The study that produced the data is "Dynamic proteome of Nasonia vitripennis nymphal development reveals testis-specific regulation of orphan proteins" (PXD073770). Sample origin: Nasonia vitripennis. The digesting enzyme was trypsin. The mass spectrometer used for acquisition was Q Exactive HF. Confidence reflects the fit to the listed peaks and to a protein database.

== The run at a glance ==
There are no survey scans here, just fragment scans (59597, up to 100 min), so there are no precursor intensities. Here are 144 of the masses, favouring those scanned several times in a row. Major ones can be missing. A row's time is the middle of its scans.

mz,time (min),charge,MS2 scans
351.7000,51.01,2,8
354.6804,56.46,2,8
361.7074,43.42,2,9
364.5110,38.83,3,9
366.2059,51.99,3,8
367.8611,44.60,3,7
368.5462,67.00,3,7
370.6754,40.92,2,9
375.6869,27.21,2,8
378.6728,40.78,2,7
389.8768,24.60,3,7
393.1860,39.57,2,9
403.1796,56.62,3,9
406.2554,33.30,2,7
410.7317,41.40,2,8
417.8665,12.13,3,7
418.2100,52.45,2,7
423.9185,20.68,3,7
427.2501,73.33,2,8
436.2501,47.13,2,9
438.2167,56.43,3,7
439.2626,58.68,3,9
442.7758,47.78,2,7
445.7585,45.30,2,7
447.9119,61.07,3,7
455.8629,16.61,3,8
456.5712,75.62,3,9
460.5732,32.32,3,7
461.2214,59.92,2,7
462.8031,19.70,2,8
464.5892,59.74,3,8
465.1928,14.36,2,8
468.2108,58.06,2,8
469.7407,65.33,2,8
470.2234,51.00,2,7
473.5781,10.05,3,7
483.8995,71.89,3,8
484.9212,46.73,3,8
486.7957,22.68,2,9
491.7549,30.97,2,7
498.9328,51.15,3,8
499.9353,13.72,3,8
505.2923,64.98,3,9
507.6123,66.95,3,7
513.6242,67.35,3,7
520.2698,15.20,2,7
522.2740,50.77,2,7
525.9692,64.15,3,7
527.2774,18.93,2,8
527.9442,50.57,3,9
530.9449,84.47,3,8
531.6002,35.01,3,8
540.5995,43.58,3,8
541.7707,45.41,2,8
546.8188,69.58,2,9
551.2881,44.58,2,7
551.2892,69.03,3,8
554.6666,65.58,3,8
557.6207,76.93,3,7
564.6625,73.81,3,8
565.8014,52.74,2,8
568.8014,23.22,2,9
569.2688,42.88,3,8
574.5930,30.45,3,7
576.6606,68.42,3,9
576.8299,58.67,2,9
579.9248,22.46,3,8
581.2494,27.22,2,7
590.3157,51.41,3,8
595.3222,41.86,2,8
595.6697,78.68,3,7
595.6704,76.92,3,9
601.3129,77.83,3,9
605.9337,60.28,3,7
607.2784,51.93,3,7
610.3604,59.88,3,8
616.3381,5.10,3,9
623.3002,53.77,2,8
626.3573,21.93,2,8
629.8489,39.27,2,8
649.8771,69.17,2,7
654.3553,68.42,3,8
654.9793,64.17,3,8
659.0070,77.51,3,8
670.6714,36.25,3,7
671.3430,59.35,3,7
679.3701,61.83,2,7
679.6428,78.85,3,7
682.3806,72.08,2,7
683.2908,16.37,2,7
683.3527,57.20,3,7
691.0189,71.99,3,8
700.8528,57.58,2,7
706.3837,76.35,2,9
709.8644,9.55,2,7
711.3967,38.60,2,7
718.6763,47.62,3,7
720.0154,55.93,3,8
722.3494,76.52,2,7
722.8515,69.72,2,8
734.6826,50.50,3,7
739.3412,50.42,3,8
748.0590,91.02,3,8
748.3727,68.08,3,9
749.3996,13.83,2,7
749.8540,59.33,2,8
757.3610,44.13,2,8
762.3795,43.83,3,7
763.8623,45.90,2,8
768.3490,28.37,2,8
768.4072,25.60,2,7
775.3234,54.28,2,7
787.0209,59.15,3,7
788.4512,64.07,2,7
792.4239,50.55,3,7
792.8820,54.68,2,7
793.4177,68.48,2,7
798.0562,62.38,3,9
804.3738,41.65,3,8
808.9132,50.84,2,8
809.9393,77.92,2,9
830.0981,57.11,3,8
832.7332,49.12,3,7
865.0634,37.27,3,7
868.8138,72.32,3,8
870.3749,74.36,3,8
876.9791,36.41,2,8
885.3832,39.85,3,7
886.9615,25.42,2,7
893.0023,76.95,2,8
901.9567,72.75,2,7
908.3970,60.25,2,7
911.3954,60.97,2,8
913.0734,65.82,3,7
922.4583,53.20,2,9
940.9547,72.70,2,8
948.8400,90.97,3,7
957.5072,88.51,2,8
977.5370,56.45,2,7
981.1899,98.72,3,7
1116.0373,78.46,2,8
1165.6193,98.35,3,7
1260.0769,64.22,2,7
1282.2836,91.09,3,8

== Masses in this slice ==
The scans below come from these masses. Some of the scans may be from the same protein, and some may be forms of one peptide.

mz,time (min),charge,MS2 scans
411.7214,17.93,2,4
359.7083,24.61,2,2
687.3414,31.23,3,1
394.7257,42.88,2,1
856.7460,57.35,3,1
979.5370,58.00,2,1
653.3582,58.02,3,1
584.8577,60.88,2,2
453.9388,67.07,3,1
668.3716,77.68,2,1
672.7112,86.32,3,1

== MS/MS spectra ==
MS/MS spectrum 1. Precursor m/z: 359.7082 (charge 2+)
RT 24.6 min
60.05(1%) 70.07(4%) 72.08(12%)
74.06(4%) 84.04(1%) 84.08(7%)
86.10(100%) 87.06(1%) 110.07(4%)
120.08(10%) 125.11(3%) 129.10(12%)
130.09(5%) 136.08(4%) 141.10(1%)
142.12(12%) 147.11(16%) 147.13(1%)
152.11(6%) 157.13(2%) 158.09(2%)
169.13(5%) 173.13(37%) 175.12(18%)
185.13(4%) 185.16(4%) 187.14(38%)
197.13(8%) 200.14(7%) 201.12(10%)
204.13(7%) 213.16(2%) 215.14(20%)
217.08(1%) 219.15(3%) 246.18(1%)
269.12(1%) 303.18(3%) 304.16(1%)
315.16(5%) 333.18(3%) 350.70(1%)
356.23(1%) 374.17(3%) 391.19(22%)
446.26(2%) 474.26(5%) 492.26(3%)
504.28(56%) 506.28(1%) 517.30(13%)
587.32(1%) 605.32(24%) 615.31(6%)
Proposed peptides:
- LTDGKGK 0.40
Protein: Caseinolytic peptidase B protein homolog (A0A7M7H3R7), if the peptide is right
Ions assigned: 86.10 = imm. L/I | 504.28 = y5 | 187.14 = a2 | 605.32 = y6 | 215.14 = b2 | 147.11 = y1 | 129.10 = y1-H2O | 197.13 = b2-H2O | 84.08 = imm. K-NH3 | 204.13 = y2 | 130.09 = y1-NH3 | 74.06 = imm. T | 587.32 = y6-H2O | 350.70 = parent-H2O^2 | 217.08 = int(TD)

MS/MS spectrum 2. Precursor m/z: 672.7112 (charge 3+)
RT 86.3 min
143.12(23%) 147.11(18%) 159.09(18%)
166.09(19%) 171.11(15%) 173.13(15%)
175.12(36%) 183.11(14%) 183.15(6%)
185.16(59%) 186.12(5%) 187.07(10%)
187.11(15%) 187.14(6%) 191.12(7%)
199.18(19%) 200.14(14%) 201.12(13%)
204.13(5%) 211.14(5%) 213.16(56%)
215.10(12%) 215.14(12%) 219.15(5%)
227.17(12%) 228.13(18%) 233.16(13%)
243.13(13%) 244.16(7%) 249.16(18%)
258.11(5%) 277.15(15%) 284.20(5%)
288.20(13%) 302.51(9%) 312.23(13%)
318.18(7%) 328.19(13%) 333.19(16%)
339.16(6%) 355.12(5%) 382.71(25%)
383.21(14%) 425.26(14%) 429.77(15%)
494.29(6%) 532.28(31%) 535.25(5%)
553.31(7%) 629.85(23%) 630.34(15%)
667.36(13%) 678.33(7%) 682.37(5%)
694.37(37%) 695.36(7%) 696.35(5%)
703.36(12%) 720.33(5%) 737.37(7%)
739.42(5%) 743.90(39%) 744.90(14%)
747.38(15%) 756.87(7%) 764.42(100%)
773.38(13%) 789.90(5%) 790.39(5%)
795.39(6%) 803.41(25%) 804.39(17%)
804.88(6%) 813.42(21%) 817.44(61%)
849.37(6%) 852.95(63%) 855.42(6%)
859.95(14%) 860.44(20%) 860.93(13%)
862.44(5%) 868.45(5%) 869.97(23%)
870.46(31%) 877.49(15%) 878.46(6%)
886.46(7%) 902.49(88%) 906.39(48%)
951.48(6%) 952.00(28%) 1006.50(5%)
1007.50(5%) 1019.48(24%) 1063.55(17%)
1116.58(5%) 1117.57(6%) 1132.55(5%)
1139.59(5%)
Proposed peptides:
- LVVAFVEAAEEGLRPFIR 0.99
Protein: Fruitless female-specific transcript variant P0-fru-F (fru, C7F7S9)
Ions assigned: 902.49 = y16^2 | 852.95 = y15^2 | 817.44 = y14^2 | 185.16 = a2 | 213.16 = b2 | 743.90 = y13^2 | 694.37 = y12^2 | 175.12 = y1 | 629.85 = y11^2 | 429.77 = y7^2 | 312.23 = b3 | 288.20 = y2 | 318.18 = int(VAF) | 494.29 = y8^2

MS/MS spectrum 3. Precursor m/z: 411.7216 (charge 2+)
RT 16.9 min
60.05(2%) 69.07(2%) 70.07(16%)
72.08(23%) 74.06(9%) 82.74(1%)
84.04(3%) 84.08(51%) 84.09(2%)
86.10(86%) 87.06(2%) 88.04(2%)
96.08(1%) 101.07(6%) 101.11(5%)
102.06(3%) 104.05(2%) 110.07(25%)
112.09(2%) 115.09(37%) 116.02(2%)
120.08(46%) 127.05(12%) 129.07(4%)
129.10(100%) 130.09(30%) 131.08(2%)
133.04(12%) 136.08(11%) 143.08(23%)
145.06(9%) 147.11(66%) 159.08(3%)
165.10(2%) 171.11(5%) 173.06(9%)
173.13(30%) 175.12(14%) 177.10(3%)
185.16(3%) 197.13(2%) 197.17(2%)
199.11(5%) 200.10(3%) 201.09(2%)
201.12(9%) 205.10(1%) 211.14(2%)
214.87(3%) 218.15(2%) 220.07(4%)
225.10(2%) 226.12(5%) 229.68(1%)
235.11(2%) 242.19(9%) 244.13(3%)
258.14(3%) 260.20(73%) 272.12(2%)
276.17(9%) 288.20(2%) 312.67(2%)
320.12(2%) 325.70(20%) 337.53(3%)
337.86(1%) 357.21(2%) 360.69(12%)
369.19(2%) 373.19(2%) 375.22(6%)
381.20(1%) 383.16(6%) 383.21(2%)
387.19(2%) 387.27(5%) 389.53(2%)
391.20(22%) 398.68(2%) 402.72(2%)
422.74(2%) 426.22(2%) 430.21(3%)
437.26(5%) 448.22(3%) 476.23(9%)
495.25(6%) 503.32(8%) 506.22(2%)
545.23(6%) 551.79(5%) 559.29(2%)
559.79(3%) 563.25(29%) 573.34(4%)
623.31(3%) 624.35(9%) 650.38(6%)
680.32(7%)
Proposed peptides:
- GDFKDIK 0.99
Protein: thioredoxin-dependent peroxiredoxin (100679472, A0A7M7GJ63)
Ions assigned: 129.10 = y1-H2O | 86.10 = imm. L/I | 260.20 = y2 | 147.11 = y1 | 84.08 = imm. K-NH3 | 120.08 = imm. F | 130.09 = y1-NH3 | 563.25 = b5 | 391.20 = int(DFK) | 325.70 = y5^2 | 173.06 = b2 | 242.19 = y2-H2O | 145.06 = a2 | 503.32 = y4 | 545.23 = b5-H2O | 375.22 = y3 | 650.38 = y5 | 101.11 = imm. K | 430.21 = b4-H2O | 448.22 = b4 | 320.12 = b3 | 383.21 = y6^2 | 357.21 = y3-H2O | 402.72 = parent-H2O^2 | 88.04 = imm. D

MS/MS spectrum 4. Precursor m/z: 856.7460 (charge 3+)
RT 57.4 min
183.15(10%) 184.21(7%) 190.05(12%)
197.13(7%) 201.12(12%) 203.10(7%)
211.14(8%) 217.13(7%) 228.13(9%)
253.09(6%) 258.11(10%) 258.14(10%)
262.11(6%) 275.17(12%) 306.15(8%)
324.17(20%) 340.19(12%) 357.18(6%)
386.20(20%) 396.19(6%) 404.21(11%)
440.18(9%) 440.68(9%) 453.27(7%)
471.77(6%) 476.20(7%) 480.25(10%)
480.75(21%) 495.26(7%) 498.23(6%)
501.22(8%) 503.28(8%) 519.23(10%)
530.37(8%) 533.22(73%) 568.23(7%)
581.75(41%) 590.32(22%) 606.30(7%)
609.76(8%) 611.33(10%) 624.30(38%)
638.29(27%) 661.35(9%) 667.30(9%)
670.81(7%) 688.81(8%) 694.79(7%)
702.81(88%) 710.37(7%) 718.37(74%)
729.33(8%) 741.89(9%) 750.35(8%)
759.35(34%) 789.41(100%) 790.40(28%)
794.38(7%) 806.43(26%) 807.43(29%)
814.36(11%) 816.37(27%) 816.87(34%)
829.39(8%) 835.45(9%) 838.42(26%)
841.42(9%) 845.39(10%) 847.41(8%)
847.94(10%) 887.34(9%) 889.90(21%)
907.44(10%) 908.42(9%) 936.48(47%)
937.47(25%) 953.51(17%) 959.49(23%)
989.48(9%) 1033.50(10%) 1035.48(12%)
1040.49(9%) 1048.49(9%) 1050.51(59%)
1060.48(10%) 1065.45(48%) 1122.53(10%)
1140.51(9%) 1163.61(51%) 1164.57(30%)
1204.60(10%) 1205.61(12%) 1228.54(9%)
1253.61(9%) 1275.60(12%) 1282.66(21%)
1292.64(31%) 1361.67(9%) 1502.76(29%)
Proposed peptides: unidentified

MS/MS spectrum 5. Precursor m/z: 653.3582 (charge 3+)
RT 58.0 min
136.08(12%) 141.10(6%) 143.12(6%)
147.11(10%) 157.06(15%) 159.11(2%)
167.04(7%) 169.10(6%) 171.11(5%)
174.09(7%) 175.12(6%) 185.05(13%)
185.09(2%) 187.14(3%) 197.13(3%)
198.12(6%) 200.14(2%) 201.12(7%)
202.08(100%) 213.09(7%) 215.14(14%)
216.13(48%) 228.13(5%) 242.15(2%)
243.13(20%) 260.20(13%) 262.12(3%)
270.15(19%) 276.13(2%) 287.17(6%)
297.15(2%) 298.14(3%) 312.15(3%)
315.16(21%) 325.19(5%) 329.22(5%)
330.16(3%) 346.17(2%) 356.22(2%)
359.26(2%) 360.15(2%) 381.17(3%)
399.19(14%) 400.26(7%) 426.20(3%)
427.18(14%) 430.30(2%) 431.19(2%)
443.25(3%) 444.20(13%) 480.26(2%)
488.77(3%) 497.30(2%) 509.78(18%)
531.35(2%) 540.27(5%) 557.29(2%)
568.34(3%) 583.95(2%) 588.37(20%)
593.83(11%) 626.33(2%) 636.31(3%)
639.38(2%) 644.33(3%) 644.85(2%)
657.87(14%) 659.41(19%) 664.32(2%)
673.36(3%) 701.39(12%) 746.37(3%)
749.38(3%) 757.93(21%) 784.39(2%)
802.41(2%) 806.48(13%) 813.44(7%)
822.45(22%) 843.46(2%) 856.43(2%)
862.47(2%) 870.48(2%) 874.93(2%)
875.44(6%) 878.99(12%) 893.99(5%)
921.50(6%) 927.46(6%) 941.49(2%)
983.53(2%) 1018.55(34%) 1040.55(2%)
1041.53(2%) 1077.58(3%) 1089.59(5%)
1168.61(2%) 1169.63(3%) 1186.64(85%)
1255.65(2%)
Proposed peptides:
- SNLEISKPAPDFAGTAVIK 0.99
Protein: thioredoxin-dependent peroxiredoxin (100679472, A0A7M7GJ63)
Ions assigned: 202.08 = b2 | 1186.64 = y12 | 216.13 = int(SK) | 1018.55 = y10 | 822.45 = y16^2 | 315.16 = b3 | 757.93 = y15^2 | 243.13 = int(LE) | 588.37 = y6 | 659.41 = y7 | 509.78 = y10^2 | 657.87 = y13^2 | 427.18 = b4-NH3 | 215.14 = int(LE-CO) | 185.05 = b2-NH3 | 806.48 = y8 | 260.20 = y2 | 444.20 = b4 | 701.39 = y14^2 | 878.99 = y17^2 | 593.83 = y12^2 | 147.11 = y1 | 813.44 = y16-H2O^2 | 174.09 = a2 | 201.12 = int(IS) | 213.09 = int(PD) | 141.10 = int(PA-CO) | 169.10 = int(PA) | 287.17 = a3 | 143.12 = int(AV-CO) | 921.50 = y9 | 198.12 = int(SK-H2O) | 1089.59 = y11 | 329.22 = int(ISK) | 171.11 = int(AV) | 540.27 = b5-NH3 | 228.13 = int(NL) | 381.17 = int(PAPD) | 298.14 = b3-NH3 | 312.15 = int(EIS-H2O) | 443.25 = int(LEIS) | 330.16 = int(EIS) | 426.20 = b4-H2O | 200.14 = int(NL-CO) | 531.35 = y5 | 185.09 = int(PD-CO) | 276.13 = int(FAG) | 870.48 = y17-NH3^2 | 430.30 = y4 | 431.19 = int(APDF) | 557.29 = b5 | 356.22 = int(LEI) | 359.26 = y3 | 297.15 = b3-H2O

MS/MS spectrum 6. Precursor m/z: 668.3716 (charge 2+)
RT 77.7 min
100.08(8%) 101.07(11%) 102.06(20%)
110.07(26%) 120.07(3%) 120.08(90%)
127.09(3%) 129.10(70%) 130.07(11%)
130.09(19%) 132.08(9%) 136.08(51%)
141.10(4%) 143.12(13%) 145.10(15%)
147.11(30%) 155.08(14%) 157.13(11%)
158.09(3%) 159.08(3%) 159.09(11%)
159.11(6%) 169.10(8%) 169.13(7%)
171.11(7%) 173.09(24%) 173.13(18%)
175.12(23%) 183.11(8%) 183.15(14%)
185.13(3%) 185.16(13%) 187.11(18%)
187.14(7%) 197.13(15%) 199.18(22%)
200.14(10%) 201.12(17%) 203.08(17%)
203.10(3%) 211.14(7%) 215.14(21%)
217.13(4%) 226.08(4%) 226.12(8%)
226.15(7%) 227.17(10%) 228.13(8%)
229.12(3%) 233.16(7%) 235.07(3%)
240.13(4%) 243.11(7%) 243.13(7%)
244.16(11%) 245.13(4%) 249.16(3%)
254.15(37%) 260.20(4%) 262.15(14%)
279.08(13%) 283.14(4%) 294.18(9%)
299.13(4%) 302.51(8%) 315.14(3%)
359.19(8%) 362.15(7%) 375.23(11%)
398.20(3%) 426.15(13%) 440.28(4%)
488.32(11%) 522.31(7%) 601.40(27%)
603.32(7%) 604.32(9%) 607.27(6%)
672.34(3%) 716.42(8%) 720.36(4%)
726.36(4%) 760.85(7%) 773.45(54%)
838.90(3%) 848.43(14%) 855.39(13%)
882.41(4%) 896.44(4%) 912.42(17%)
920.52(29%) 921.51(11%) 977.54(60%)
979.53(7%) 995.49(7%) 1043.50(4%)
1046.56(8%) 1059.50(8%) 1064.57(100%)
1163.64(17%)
Proposed peptides:
- ATVSGFGDLLISR 0.90
Protein: Ig-like domain-containing protein (A0A7M7PTB4)
Ions assigned: 1064.57 = y10 | 120.08 = imm. F | 977.54 = y9 | 773.45 = y7 | 254.15 = b3-H2O | 920.52 = y8 | 601.40 = y5 | 173.09 = b2 | 175.12 = y1 | 199.18 = int(LL-CO) | 173.13 = int(TV-CO) | 187.11 = int(VS) | 1163.64 = y11 | 201.12 = int(TV) | 145.10 = a2 | 155.08 = b2-H2O | 262.15 = y2 | 488.32 = y4 | 375.23 = y3 | 244.16 = a3 | 227.17 = int(LL) | 169.10 = int(VS-H2O) | 183.11 = int(TV-H2O) | 716.42 = y6 | 1046.56 = y10-H2O | 359.19 = b4 | 159.11 = int(VS-CO) | 245.13 = y2-NH3 | 398.20 = b5-H2O | 229.12 = int(DL) | 158.09 = y1-NH3

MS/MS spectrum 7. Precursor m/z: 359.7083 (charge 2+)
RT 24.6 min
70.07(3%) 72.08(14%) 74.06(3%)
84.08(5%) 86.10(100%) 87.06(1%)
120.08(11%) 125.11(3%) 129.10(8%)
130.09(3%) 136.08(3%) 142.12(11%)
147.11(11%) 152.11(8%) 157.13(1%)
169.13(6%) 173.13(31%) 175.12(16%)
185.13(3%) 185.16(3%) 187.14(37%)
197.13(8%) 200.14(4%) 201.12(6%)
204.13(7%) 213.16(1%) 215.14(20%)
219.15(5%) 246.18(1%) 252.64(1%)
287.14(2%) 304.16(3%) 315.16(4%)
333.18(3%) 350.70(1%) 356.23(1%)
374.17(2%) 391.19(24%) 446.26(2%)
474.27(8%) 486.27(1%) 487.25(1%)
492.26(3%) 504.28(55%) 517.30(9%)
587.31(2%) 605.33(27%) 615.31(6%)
Proposed peptides:
- LTDGKGK 0.45
Protein: Caseinolytic peptidase B protein homolog (A0A7M7H3R7), if the peptide is right
Ions assigned: 86.10 = imm. L/I | 504.28 = y5 | 187.14 = a2 | 605.33 = y6 | 215.14 = b2 | 147.11 = y1 | 129.10 = y1-H2O | 197.13 = b2-H2O | 204.13 = y2 | 84.08 = imm. K-NH3 | 130.09 = y1-NH3 | 74.06 = imm. T | 587.31 = y6-H2O | 350.70 = parent-H2O^2 | 486.27 = y5-H2O | 252.64 = y5^2 | 487.25 = y5-NH3

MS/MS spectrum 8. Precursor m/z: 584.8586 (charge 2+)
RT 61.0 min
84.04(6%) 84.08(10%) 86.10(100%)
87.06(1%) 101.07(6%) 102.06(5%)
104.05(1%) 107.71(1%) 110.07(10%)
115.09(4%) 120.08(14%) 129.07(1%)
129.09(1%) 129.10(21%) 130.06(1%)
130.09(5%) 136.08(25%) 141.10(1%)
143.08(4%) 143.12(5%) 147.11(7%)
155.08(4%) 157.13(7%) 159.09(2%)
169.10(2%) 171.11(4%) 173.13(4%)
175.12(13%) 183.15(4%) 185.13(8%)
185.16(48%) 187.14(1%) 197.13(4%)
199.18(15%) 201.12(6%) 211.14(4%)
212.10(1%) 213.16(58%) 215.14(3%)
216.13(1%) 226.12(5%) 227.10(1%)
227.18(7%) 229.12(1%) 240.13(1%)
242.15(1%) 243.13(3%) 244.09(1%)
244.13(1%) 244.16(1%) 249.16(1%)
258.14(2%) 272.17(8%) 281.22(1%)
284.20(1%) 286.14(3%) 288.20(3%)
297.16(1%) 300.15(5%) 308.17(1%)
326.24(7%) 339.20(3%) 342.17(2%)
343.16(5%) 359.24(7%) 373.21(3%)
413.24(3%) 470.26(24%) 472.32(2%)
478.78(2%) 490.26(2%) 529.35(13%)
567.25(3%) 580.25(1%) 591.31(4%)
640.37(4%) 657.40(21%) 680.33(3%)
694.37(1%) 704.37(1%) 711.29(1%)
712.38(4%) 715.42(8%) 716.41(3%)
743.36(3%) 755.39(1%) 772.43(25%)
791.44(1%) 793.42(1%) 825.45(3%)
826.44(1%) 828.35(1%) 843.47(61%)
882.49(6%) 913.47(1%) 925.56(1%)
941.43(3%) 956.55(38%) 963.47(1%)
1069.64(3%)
Proposed peptides:
- VLIADQGIALR 0.99
Protein: thioredoxin-dependent peroxiredoxin (100679472, A0A7M7GJ63)
Ions assigned: 86.10 = imm. L/I | 843.47 = y8 | 213.16 = b2 | 185.16 = a2 | 956.55 = y9 | 772.43 = y7 | 657.40 = y6 | 199.18 = int(LI-CO) | 175.12 = y1 | 529.35 = y5 | 185.13 = int(IA) | 326.24 = b3 | 359.24 = y3 | 227.18 = int(LI) | 157.13 = int(IA-CO) | 84.04 = imm. Q-NH3 | 101.07 = imm. Q | 143.12 = int(GI-CO) | 300.15 = int(IAD) | 171.11 = int(GI) | 640.37 = b6 | 413.24 = y8-H2O^2 | 825.45 = y8-H2O | 288.20 = y2 | 1069.64 = y10 | 472.32 = y4 | 478.78 = y9^2 | 244.09 = int(DQ) | 826.44 = y8-NH3 | 242.15 = int(GIA)

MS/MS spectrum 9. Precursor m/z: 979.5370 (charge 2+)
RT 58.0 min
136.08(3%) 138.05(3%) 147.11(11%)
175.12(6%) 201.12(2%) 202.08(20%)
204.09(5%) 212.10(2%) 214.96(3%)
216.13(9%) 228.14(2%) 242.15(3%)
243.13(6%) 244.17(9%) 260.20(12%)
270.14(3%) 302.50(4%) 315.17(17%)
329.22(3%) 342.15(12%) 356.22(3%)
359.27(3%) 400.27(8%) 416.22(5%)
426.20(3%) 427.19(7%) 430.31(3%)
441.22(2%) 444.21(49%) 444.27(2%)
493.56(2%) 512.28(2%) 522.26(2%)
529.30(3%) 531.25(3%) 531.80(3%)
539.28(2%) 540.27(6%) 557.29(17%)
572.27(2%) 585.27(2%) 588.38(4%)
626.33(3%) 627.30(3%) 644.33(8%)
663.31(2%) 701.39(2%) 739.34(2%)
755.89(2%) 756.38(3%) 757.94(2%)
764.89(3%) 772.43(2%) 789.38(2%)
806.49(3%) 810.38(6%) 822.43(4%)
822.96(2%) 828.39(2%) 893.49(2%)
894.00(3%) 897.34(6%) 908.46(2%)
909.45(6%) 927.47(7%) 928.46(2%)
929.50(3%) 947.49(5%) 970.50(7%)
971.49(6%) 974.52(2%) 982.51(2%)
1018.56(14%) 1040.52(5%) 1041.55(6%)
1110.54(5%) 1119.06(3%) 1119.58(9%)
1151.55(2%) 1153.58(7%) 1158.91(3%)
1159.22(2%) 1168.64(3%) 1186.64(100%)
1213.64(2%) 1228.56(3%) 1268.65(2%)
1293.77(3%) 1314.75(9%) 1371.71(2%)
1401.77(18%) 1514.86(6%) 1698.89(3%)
The same neutral mass as scan 5, in a different charge state and at about the same time. Shared peaks include scan 5's y3, y4, y6, y8, y10, y12, y14^2 and y15^2.
Proposed peptides:
- SNLEISKPAPDFAGTAVIK 0.99
Protein: thioredoxin-dependent peroxiredoxin (100679472, A0A7M7GJ63)
Ions assigned: 1186.64 = y12 | 444.21 = b4 | 202.08 = b2 | 1401.77 = y14 | 557.29 = b5 | 315.17 = b3 | 1018.56 = y10 | 260.20 = y2 | 147.11 = y1 | 1314.75 = y13 | 216.13 = int(SK) | 644.33 = b6 | 427.19 = b4-NH3 | 1514.86 = y15 | 540.27 = b5-NH3 | 243.13 = int(LE) | 416.22 = a4 | 588.38 = y6 | 806.49 = y8 | 1698.89 = b17 | 764.89 = b15^2 | 426.20 = b4-H2O | 430.31 = y4 | 1168.64 = y12-H2O | 627.30 = b6-NH3 | 529.30 = a5 | 359.27 = y3 | 329.22 = int(ISK) | 356.22 = int(LEI) | 756.38 = b15-NH3^2 | 755.89 = b15-H2O^2 | 772.43 = b7 | 757.94 = y15^2 | 201.12 = int(IS) | 539.28 = b5-H2O | 701.39 = y14^2 | 228.14 = int(NL)

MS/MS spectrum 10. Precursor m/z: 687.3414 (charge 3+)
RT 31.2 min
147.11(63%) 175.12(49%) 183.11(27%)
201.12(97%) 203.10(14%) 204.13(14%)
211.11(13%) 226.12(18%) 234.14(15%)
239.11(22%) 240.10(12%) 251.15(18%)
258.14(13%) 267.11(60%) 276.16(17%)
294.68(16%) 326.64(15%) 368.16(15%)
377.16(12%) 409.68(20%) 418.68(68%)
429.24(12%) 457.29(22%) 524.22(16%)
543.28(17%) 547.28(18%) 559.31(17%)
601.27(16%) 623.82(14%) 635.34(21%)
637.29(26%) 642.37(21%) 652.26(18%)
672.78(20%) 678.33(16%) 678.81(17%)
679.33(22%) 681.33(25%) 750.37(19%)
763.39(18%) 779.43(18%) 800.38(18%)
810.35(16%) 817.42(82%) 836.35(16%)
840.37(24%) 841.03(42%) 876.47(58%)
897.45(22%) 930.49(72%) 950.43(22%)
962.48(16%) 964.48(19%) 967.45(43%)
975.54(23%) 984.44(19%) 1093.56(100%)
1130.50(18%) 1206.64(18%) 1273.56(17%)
Proposed peptides:
- HEEQQTTLYINDREVGK 0.99
Protein: Methylosome subunit pICln (100119156, A0A7M7Q589)
Ions assigned: 1093.56 = y9 | 817.42 = y7 | 930.49 = y8 | 418.68 = b7-H2O^2 | 147.11 = y1 | 267.11 = b2 | 967.45 = b8 | 681.33 = parent-H2O^3 | 950.43 = b8-NH3 | 897.45 = y15^2 | 679.33 = b11^2 | 239.11 = a2 | 800.38 = y7-NH3 | 1206.64 = y10 | 652.26 = b5 | 547.28 = y9^2 | 1130.50 = b9 | 836.35 = b7-H2O | 294.68 = y5^2 | 524.22 = b4 | 326.64 = b5^2 | 368.16 = a3 | 203.10 = int(TT) | 204.13 = y2 | 377.16 = b6^2

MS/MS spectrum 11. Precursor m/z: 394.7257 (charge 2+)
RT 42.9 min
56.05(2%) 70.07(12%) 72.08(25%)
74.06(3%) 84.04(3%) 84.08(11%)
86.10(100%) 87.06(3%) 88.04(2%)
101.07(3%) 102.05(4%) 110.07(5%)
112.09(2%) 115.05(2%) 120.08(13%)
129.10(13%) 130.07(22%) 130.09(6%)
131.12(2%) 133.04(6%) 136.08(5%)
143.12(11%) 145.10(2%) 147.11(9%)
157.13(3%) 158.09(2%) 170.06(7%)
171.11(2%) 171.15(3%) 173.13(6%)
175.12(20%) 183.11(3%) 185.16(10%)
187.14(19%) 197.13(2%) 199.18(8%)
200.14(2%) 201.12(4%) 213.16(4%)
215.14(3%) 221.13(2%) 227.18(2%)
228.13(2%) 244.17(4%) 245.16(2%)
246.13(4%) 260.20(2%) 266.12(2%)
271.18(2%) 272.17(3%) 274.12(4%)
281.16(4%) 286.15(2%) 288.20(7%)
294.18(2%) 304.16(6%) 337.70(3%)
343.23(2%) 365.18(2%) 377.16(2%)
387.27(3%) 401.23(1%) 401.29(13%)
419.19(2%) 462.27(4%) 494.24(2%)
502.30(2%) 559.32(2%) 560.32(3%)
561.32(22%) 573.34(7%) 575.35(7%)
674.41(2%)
Proposed peptides:
- GGLC(+57.02)IIR 0.98
Protein: Fruitless female-specific transcript variant P0-fru-F (fru, C7F7S9)
Ions assigned: 86.10 = imm. L/I | 561.32 = y4 | 175.12 = y1 | 401.29 = y3 | 288.20 = y2 | 133.04 = imm. C(cam) | 281.16 = y4^2 | 87.06 = a2 | 337.70 = y5^2 | 115.05 = b2 | 271.18 = y2-NH3 | 228.13 = b3 | 112.09 = imm. R-NH3 | 674.41 = y5 | 158.09 = y1-NH3 | 200.14 = a3

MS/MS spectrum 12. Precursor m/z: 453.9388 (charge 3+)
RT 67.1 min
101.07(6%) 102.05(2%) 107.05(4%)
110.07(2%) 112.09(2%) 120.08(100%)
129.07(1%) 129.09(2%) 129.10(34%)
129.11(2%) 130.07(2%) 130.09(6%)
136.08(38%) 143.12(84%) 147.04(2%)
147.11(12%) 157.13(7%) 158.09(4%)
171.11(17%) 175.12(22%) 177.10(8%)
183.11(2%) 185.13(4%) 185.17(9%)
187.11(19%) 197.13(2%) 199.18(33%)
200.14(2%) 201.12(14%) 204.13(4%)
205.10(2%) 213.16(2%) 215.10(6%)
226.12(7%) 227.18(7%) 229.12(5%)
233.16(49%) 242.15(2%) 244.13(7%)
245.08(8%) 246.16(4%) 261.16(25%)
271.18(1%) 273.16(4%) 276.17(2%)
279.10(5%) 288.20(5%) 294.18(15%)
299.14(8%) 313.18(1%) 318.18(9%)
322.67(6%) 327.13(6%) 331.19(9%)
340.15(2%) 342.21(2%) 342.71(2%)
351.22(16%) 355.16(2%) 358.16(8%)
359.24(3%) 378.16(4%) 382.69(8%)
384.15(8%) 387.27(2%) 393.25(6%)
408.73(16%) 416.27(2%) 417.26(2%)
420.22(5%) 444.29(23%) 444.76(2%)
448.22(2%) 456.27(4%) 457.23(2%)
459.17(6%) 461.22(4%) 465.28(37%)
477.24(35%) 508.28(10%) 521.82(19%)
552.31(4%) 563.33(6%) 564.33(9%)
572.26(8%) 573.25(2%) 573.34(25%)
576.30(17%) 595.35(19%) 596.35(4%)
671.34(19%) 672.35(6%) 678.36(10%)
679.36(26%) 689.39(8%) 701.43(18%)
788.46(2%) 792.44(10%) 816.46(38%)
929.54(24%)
Proposed peptides:
- GLFIIDKEGVLR 0.99
Protein: thioredoxin-dependent peroxiredoxin (100679472, A0A7M7GJ63)
Ions assigned: 120.08 = imm. F | 143.12 = a2 | 233.16 = int(LF-CO) | 816.46 = y7 | 465.28 = y8^2 | 199.18 = int(II-CO) | 573.34 = y5 | 261.16 = int(LF) | 929.54 = y8 | 444.29 = y4 | 175.12 = y1 | 521.82 = y9^2 | 595.35 = y10^2 | 701.43 = y6 | 171.11 = b2 | 408.73 = y7^2 | 351.22 = y6^2 | 201.12 = int(ID-CO) | 318.18 = b3 | 185.17 = int(VL-CO) | 227.18 = int(II) | 244.13 = int(DK) | 229.12 = int(ID) | 288.20 = y2 | 456.27 = y8-H2O^2 | 158.09 = y1-NH3 | 342.71 = y6-NH3^2 | 342.21 = int(IID) | 112.09 = imm. R-NH3 | 387.27 = y3 | 102.05 = imm. E | 129.11 = imm. R | 213.16 = int(VL) | 271.18 = y2-NH3

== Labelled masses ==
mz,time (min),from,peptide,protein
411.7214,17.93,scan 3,GDFKDIK,thioredoxin-dependent peroxiredoxin (A0A7M7GJ63)
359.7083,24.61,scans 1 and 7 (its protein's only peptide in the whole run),LTDGKGK (only a guess),"Caseinolytic peptidase B protein homolog (A0A7M7H3R7), if the peptide is right (rests on one peptide)"
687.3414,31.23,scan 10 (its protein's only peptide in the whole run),HEEQQTTLYINDREVGK,Methylosome subunit pICln (A0A7M7Q589) (rests on one peptide)
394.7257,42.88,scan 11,GGLC(+57.02)IIR,fru
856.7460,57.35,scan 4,unlabelled,-
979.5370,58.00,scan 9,SNLEISKPAPDFAGTAVIK,thioredoxin-dependent peroxiredoxin (A0A7M7GJ63)
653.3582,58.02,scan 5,SNLEISKPAPDFAGTAVIK,thioredoxin-dependent peroxiredoxin (A0A7M7GJ63)
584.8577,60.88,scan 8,VLIADQGIALR,thioredoxin-dependent peroxiredoxin (A0A7M7GJ63)
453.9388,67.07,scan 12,GLFIIDKEGVLR,thioredoxin-dependent peroxiredoxin (A0A7M7GJ63)
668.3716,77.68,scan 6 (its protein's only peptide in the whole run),ATVSGFGDLLISR,Ig-like domain-containing protein (A0A7M7PTB4) (rests on one peptide)
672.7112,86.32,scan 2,LVVAFVEAAEEGLRPFIR,fru

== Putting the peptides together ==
- Scans 2 and 11: 2 peptides of Fruitless female-specific transcript variant P0-fru-F (fru, C7F7S9). These scans cover residues 102-119 and 173-179 of its 720 residues.
- Scans 3, 5, 8, 9 and 12: 4 peptides of thioredoxin-dependent peroxiredoxin (100679472, A0A7M7GJ63). These scans cover residues 46-71 and 160-182 of its 241 residues.